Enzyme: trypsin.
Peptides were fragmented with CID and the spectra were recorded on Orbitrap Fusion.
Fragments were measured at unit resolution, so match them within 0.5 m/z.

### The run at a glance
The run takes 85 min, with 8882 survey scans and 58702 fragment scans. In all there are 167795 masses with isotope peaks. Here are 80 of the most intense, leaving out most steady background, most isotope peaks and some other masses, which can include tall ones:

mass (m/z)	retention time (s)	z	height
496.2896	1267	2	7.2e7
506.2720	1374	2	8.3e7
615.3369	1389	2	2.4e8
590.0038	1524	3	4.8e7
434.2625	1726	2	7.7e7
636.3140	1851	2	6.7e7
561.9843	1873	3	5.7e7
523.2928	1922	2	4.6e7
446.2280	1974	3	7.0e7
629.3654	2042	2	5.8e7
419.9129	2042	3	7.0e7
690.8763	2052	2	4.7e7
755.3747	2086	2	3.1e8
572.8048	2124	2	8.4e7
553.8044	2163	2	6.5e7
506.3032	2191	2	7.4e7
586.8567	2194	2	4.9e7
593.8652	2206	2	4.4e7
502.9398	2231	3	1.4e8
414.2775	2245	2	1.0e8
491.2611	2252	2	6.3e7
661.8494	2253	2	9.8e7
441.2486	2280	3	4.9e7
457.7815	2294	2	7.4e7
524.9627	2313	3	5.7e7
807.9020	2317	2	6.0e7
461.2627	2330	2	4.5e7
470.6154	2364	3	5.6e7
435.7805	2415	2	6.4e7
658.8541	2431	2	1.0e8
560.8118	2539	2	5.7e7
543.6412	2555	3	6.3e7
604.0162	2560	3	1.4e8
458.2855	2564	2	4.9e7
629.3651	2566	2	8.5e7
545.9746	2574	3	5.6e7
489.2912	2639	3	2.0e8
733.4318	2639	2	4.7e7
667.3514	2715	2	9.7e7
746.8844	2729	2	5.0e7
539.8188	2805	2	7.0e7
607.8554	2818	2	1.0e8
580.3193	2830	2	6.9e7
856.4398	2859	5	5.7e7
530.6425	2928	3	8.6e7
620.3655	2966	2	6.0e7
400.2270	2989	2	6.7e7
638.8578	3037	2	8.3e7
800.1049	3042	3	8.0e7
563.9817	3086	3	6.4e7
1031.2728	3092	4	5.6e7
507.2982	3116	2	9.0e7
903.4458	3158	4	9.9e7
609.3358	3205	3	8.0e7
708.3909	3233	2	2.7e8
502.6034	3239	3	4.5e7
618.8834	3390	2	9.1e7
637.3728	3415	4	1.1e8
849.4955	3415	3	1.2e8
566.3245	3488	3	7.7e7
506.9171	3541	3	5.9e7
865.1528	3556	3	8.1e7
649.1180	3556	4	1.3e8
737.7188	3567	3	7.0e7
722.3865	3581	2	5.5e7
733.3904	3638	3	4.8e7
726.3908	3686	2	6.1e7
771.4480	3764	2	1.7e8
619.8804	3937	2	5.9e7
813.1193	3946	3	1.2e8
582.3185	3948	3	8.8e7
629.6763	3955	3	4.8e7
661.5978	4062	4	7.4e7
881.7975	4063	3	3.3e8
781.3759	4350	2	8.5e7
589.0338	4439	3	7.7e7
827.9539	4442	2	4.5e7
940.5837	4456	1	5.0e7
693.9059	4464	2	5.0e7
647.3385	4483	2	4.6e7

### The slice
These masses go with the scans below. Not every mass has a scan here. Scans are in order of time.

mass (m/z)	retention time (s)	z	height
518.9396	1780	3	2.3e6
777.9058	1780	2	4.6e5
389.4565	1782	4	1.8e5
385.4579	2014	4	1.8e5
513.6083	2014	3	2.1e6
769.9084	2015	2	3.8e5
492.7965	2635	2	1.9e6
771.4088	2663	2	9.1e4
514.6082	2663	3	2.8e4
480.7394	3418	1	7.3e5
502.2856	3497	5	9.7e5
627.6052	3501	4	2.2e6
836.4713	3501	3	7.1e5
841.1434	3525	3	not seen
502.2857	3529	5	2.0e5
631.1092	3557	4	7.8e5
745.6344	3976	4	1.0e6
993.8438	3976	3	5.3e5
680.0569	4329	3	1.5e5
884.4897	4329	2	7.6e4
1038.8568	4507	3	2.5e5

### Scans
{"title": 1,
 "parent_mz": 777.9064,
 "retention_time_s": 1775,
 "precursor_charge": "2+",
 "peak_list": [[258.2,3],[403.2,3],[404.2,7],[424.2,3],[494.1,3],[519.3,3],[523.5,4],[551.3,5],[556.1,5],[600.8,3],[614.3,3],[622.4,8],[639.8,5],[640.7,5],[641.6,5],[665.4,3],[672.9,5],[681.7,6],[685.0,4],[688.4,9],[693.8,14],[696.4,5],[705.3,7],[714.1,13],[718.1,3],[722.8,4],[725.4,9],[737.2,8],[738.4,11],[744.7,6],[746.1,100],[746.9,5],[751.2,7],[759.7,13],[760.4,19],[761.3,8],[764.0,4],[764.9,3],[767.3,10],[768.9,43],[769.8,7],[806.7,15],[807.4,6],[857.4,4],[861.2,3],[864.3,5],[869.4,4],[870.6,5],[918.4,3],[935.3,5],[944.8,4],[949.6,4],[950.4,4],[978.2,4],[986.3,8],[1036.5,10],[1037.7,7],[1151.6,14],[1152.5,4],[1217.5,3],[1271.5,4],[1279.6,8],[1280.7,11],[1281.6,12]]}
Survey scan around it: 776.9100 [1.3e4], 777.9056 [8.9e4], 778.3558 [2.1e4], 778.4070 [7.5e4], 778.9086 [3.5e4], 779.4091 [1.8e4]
Ions assigned:
519.3  b4
551.3  y4
622.4  y5
714.1  y12++
768.9  prec-H2O++
806.7  y7
918.4  y8-NH3
1036.5  y9
1037.7  y9 13C
1151.6  y10 or b10
1279.6  y11
1280.7  b11
Matches:
* KM[+15.9949]KDTELAAFEQK - 0.99

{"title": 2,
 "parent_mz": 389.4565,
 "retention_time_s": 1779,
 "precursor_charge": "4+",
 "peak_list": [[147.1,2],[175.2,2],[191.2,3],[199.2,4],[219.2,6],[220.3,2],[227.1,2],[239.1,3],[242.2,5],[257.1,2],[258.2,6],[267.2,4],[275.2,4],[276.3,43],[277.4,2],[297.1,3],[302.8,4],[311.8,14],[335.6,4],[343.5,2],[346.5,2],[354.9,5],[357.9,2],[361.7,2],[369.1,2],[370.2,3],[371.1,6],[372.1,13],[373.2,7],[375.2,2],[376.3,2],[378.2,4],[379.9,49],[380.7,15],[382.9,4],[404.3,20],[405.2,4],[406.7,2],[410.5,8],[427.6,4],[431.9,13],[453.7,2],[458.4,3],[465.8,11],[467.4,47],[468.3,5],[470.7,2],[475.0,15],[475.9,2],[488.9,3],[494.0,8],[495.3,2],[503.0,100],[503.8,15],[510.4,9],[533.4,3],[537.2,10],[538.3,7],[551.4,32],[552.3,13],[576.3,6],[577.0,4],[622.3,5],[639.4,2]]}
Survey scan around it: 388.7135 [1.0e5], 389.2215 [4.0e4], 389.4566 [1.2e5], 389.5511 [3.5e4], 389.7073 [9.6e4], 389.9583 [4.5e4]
Ions assigned:
147.1  y1
275.2  y2
276.3  b2
311.8  y5++
404.3  y3 or b3
431.9  b7++
467.4  b8++
503.0  b9++
551.4  y4
552.3  y4 13C
622.3  y5
Matches:
* KM[+15.9949]KDTELAAFEQK - 0.99

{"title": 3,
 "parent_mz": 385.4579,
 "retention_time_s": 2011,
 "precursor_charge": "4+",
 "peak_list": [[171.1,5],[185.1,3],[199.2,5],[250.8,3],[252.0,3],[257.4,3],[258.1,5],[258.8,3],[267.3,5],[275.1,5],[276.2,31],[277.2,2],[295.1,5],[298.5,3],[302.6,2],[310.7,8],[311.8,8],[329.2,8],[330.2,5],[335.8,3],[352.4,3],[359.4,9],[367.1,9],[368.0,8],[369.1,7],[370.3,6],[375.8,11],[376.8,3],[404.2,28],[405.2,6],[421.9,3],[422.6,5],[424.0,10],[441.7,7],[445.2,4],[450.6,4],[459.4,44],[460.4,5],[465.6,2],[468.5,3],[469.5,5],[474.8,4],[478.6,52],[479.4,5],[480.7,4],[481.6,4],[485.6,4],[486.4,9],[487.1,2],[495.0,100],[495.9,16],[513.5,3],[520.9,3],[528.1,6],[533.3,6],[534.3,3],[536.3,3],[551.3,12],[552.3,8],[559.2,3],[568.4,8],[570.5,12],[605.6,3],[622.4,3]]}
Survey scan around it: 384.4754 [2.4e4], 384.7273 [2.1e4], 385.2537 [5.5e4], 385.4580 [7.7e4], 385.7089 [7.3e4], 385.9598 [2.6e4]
Relative to scan 2, the neutral mass is about 15.99 Da lighter. The peaks in common include that scan's y2, y4, y5 and y5++. Shifted by that mass, divided by the ion's charge: scan 2's b7++ to 424.0, b8++ to 459.4, b9++ to 495.0.
Ions assigned:
275.1  y2
276.2  y4++
311.8  y5++
367.1  b6++
404.2  y3
405.2  y3 13C
424.0  b7++
459.4  b8++
495.0  b9++
551.3  y4
622.4  y5
Matches:
* KMKDTELAAFEQK - 0.99

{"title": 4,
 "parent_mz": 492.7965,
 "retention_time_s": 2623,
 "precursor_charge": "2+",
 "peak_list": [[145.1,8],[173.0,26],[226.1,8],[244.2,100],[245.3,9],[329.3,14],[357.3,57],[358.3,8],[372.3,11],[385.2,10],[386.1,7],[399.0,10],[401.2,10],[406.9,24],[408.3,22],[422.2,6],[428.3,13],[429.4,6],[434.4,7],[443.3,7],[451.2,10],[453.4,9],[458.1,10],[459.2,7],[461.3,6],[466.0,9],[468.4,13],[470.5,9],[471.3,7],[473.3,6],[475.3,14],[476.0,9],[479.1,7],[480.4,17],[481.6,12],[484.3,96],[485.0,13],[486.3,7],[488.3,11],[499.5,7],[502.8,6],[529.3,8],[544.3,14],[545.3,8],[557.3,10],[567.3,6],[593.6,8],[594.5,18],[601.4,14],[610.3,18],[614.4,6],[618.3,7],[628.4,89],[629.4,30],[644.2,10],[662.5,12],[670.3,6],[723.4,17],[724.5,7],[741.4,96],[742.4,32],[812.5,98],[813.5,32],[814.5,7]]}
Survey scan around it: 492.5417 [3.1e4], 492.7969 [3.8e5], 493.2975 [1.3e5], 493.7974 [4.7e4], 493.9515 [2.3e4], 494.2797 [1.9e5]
Ions assigned:
145.1  a2
173.0  b2
226.1  b3-H2O
244.2  y2 or b3
329.3  a4
357.3  y3 or b4
406.9  y8++
428.3  y4
468.4  b5-H2O
484.3  prec-H2O++
486.3  b5
499.5  y5
529.3  a6
557.3  b6
610.3  b7-H2O
628.4  y6
629.4  y6 13C
723.4  b8-H2O or y7-H2O
741.4  y7
742.4  y7 13C
812.5  y8
813.5  y8 13C
Matches:
* TAALEAAIPK - 0.99

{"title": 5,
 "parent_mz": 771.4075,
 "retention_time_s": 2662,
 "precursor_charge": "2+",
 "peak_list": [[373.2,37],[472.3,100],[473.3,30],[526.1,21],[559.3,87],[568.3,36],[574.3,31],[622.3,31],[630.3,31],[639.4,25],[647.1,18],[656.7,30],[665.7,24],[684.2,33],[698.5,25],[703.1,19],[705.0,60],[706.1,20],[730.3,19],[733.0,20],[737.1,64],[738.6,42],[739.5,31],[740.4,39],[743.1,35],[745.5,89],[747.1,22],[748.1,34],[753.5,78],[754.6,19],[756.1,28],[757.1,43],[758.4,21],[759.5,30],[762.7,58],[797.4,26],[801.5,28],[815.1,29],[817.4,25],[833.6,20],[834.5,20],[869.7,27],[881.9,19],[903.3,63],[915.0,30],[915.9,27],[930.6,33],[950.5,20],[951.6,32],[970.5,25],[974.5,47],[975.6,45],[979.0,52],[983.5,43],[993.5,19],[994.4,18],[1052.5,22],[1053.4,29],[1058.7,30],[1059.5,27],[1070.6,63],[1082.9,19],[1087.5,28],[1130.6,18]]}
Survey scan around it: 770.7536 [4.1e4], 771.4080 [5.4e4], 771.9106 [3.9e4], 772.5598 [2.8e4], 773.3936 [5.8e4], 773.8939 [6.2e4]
Ions assigned:
373.2  y7++
472.3  y4
473.3  y4 13C
559.3  y5
568.3  b5
630.3  y6
639.4  b6
745.5  y7
762.7  prec-H2O++
797.4  b8
903.3  y9
974.5  y10
983.5  b10
1052.5  b11-H2O
1070.6  b11
1087.5  y11
Matches:
* VNQLLASADASPAER - 0.90

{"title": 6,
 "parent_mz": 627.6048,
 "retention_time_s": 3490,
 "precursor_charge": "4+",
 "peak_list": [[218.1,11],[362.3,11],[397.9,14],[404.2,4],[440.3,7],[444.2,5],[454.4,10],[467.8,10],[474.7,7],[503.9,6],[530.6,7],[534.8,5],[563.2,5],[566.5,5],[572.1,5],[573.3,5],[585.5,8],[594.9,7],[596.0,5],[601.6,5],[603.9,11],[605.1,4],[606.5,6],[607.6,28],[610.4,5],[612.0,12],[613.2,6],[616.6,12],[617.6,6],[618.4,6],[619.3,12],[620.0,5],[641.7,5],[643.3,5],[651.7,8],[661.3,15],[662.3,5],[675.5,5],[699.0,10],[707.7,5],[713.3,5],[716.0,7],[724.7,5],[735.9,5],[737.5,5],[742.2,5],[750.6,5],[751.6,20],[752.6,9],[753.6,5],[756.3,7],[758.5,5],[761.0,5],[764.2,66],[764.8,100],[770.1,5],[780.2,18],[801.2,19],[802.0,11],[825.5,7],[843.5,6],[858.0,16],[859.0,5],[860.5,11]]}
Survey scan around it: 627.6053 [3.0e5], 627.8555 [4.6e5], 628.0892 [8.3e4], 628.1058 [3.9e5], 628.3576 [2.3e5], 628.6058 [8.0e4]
Ions assigned:
218.1  y2
362.3  b7++
397.9  b8++
404.2  y4
454.4  b9++
603.9  b12++
616.6  b18+++
651.7  y12++ or b13-H2O++
661.3  y6
662.3  y6 13C
699.0  y20+++
751.6  y14++
764.2  b22+++
801.2  y15++
858.0  y16++
860.5  y8
Matches:
* GIDKATHAIVAELKSLAKPC[+57.0215]ADAK - 0.99

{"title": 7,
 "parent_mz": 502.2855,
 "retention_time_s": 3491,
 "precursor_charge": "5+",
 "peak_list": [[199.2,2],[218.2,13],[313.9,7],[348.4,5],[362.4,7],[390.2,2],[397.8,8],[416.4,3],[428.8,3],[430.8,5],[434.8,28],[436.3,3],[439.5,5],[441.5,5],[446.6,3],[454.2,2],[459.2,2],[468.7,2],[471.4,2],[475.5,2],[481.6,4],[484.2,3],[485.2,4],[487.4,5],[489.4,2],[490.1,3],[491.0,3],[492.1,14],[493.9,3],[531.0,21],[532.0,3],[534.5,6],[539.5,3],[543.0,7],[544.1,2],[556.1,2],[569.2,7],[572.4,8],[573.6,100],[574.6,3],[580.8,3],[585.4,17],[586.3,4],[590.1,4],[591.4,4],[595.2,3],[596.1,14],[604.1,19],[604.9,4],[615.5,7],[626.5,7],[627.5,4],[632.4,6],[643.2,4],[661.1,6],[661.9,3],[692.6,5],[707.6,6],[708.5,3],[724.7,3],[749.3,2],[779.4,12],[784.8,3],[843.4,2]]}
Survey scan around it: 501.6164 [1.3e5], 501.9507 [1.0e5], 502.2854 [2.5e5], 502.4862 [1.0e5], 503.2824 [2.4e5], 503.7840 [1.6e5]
Ions assigned:
218.2  y2
434.8  y12+++ or b13-H2O+++
485.2  b5
531.0  y10++
573.6  b17+++
596.1  y17+++
604.1  b12++
Matches:
* GIDKATHAIVAELKSLAKPC[+57.0215]ADAK - 0.99

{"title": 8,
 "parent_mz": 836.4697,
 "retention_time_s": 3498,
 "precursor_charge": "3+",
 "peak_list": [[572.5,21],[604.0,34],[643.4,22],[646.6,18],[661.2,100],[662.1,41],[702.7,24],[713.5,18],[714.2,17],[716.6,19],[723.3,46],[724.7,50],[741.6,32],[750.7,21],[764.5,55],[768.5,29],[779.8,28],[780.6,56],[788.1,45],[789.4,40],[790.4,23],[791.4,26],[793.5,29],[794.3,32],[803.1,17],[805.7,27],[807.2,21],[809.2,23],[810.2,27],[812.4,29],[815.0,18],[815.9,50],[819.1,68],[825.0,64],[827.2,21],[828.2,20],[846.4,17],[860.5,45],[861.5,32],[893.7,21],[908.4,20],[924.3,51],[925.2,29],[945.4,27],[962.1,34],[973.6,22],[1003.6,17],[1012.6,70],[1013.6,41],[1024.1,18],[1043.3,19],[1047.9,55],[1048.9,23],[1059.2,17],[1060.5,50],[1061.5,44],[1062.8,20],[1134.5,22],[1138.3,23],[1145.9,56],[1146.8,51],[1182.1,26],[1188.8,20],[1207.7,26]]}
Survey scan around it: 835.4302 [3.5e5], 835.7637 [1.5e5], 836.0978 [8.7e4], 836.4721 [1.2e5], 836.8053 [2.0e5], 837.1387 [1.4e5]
Ions assigned:
604.0  b12++
661.2  y6
662.1  y6 13C
723.3  b7
724.7  b14++
741.6  y21+++
789.4  y7
790.4  y7 13C
794.3  b8
924.3  b18++
973.6  y9
1047.9  y20++
1060.5  y10
1145.9  b22++
Matches:
* GIDKATHAIVAELKSLAKPC[+57.0215]ADAK - 0.90

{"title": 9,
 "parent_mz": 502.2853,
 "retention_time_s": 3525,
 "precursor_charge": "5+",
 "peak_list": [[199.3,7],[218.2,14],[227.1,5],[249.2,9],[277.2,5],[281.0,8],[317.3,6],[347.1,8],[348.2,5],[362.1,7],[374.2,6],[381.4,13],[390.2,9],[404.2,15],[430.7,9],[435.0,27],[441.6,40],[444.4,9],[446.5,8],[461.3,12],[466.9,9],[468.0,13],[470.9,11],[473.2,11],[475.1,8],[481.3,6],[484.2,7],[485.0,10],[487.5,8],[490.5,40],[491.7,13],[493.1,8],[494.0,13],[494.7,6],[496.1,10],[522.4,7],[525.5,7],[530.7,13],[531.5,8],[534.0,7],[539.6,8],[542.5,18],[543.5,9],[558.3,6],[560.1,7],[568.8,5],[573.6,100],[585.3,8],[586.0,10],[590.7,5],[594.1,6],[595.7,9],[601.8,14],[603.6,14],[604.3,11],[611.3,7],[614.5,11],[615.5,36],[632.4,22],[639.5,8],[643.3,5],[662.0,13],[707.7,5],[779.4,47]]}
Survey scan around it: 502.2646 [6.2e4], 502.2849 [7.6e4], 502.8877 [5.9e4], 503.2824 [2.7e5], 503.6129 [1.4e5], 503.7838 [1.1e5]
Ions assigned:
218.2  y2
404.2  y4
573.6  b17+++
Matches:
* GIDKATHAIVAELKSLAKPC[+57.0215]ADAK - 0.99

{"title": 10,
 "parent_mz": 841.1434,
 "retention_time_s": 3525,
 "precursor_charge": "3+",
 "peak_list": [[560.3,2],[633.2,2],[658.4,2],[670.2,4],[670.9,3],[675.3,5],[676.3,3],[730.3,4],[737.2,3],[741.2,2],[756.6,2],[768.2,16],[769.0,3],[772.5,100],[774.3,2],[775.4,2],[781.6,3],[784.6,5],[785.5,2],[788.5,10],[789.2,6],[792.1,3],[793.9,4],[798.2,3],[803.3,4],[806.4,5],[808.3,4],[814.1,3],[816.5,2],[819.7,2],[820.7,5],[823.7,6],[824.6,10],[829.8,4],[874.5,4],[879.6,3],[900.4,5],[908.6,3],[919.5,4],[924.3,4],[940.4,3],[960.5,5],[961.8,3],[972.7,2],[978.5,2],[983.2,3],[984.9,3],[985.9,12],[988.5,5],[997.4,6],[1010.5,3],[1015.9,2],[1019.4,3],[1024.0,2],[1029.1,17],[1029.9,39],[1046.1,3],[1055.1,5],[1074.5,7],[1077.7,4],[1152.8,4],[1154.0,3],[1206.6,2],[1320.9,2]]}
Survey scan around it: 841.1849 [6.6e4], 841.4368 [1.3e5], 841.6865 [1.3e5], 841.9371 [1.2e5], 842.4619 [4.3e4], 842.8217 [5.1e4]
Ions assigned: nothing assigned
Matches: unassigned

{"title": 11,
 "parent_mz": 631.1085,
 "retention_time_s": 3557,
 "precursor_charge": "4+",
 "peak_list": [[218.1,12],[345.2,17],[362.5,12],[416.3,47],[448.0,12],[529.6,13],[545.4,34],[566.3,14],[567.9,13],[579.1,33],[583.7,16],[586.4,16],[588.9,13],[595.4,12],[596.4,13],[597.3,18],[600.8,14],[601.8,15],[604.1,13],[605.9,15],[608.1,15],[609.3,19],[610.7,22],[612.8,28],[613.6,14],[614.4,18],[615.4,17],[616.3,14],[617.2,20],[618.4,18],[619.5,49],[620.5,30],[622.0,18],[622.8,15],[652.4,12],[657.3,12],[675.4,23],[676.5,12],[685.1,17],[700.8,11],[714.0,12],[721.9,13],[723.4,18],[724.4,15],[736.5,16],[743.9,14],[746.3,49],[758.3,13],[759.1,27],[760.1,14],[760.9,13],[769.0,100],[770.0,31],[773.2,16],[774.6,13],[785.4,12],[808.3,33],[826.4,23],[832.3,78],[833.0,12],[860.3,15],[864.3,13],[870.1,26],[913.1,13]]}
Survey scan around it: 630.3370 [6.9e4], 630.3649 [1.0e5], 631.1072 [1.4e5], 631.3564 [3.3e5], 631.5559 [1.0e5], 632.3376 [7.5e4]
Ions assigned: nothing assigned
Matches: none found

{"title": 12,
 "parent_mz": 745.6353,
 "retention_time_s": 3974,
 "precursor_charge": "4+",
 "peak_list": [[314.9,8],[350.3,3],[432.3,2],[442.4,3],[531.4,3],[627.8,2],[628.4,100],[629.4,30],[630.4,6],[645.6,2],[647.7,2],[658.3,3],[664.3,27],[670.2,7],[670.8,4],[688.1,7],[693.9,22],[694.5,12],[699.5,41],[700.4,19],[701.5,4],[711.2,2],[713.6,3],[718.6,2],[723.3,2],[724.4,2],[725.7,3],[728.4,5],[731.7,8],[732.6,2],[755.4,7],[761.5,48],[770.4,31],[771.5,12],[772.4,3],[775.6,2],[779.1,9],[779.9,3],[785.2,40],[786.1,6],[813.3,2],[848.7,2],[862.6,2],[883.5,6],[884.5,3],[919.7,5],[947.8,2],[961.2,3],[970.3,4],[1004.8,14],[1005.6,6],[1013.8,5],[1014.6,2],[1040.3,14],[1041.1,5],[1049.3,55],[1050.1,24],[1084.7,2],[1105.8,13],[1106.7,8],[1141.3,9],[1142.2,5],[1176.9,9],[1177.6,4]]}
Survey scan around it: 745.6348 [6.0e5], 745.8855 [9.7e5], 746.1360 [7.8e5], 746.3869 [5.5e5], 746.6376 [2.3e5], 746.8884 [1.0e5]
Ions assigned:
432.3  y3
531.4  y4
628.4  y5
629.4  y5 13C
693.9  y19+++ or b19-H2O+++
699.5  y6
700.4  y6 13C
770.4  y7
771.5  y7 13C
785.2  b22+++
919.7  b16++
970.3  b17++
1004.8  b18-H2O++
1013.8  b18++
1040.3  y19++ or b19-H2O++
1049.3  b19++
1105.8  b20++
1141.3  b21++
1176.9  b22++
Matches:
* GSWQVVPFHHLFGSEETSALAAPVQER - 0.99

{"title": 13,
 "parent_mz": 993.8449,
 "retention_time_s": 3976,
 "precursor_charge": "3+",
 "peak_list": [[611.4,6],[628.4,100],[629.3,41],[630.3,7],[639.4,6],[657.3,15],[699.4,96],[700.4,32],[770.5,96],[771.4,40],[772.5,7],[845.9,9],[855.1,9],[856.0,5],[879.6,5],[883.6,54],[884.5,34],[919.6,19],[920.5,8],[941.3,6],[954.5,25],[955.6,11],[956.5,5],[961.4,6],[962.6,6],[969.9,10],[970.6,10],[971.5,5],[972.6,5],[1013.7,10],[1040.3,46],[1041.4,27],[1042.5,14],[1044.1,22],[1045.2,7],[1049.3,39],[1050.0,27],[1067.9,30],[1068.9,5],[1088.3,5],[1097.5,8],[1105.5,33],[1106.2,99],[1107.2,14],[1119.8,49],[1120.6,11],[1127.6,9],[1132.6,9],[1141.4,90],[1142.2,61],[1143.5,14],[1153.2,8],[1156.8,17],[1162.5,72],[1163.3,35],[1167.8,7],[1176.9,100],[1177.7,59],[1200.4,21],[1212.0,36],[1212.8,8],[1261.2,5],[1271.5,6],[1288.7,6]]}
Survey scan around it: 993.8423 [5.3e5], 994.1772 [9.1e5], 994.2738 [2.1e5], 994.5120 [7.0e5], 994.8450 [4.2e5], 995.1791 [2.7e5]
Same neutral mass as scan 12, in a different charge state and at about the same time. The peaks in common include that scan's b18++, b19++, b20++, b21++, b22++, y5, y6 and y7.
Ions assigned:
611.4  y5-NH3
628.4  y5
629.3  y5 13C
639.4  b6-H2O
657.3  b6
699.4  y6
700.4  y6 13C
770.5  y7
771.4  y7 13C
855.1  b15++
883.6  y8
884.5  y8 13C
919.6  b16++
954.5  y9
955.6  y9 13C
962.6  y18-H2O++
969.9  b17++
1013.7  b18++
1040.3  y19++
1049.3  b19++
1105.5  b20++
1141.4  b21++
1153.2  y21-H2O++
1162.5  y21++
1176.9  b22++
1212.0  y22++
1261.2  y23++
1288.7  b11
Matches:
* GSWQVVPFHHLFGSEETSALAAPVQER - 0.99

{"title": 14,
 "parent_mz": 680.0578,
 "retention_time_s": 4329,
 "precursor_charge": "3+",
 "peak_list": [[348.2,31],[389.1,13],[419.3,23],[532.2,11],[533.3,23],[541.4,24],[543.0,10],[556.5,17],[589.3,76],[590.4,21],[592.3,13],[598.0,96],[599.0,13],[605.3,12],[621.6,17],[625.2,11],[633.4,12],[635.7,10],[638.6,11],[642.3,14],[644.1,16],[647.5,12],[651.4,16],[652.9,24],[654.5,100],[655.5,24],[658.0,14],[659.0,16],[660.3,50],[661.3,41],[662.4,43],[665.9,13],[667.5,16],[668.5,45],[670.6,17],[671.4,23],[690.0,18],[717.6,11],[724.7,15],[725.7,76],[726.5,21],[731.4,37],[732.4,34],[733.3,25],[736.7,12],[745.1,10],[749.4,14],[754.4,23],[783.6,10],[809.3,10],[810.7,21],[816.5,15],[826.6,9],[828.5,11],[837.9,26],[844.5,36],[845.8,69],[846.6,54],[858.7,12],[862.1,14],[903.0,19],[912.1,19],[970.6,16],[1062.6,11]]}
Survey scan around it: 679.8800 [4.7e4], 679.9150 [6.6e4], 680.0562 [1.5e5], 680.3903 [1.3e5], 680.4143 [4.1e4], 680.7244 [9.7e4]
Ions assigned:
348.2  y3
419.3  y4
541.4  b10++
589.3  y6
590.4  y6 13C
598.0  b11++
654.5  b12++
660.3  y7
690.0  b13++
725.7  b14++
731.4  y8
810.7  b16++
844.5  y9
845.8  b17++
903.0  b18++
Matches:
* ELRAESPLGQILAAGLANSK - 0.99

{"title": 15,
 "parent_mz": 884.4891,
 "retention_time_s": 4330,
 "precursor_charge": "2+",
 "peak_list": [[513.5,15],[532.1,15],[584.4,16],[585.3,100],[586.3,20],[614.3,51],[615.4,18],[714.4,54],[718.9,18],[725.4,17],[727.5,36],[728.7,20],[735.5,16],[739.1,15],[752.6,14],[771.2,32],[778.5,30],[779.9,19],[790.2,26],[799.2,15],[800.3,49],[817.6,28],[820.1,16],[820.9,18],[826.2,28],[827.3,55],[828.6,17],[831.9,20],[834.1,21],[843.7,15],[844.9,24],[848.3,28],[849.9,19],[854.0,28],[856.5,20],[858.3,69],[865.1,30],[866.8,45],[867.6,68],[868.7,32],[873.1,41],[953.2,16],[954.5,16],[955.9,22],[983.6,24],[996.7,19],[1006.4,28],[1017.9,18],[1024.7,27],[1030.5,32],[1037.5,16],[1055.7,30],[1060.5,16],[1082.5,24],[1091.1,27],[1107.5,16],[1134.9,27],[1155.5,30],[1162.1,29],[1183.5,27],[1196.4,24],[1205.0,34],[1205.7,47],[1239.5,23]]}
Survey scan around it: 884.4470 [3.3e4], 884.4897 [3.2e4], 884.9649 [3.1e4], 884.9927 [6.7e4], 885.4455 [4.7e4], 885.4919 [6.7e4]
Ions assigned: nothing assigned
Matches: none found

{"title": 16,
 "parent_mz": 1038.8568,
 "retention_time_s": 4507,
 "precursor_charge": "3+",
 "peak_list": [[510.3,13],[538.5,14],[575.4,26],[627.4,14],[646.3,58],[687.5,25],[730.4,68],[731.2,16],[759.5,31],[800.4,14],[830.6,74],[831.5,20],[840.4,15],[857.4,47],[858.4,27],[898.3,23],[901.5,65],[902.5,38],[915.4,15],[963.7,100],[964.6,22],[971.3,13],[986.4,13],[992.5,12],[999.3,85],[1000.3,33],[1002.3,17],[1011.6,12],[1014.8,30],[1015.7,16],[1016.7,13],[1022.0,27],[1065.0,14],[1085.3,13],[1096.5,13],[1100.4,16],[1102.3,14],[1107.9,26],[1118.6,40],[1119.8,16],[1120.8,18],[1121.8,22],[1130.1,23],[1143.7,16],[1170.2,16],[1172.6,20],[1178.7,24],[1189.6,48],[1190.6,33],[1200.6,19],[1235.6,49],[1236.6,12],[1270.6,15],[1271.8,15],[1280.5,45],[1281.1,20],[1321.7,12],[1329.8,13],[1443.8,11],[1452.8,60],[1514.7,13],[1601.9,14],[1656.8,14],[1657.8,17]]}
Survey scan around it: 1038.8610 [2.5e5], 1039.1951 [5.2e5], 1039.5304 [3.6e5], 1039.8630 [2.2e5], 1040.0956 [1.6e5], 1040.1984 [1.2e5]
Ions assigned:
538.5  b6-H2O
575.4  y5
646.3  y6
759.5  y7
830.6  y8
831.5  y8 13C
840.4  b9-NH3
857.4  b9
858.4  b9 13C
901.5  y9
902.5  y9 13C
915.4  y18++
963.7  y19++
999.3  y20++
1014.8  y10
1107.9  b23++
1118.6  b12
1119.8  b12 13C
1120.8  y23-H2O++
1172.6  b13-NH3
1178.7  b25++
1189.6  b13
1190.6  b13 13C
1200.6  y12
1235.6  b26++
1270.6  b27++
1280.5  y26++
1329.8  y13
1443.8  y14
1601.9  y16
Matches:
* GLNTAVGDEGGFAPNLASNEDALAAIAEAVEK - 0.99

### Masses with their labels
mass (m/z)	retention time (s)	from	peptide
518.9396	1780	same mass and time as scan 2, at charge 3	KM[+15.9949]KDTELAAFEQK
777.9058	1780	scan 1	KM[+15.9949]KDTELAAFEQK
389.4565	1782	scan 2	KM[+15.9949]KDTELAAFEQK
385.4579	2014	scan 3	KMKDTELAAFEQK
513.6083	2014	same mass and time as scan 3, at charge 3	KMKDTELAAFEQK
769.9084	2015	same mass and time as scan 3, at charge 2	KMKDTELAAFEQK
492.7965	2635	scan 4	TAALEAAIPK
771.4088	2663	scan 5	VNQLLASADASPAER
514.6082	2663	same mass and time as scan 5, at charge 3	VNQLLASADASPAER
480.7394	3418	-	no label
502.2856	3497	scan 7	GIDKATHAIVAELKSLAKPC[+57.0215]ADAK
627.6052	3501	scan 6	GIDKATHAIVAELKSLAKPC[+57.0215]ADAK
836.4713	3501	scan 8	GIDKATHAIVAELKSLAKPC[+57.0215]ADAK
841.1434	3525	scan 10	no label
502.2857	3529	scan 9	GIDKATHAIVAELKSLAKPC[+57.0215]ADAK
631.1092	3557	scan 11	no label
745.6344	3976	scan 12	GSWQVVPFHHLFGSEETSALAAPVQER
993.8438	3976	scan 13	GSWQVVPFHHLFGSEETSALAAPVQER
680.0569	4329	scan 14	ELRAESPLGQILAAGLANSK
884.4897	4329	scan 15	no label
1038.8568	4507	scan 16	GLNTAVGDEGGFAPNLASNEDALAAIAEAVEK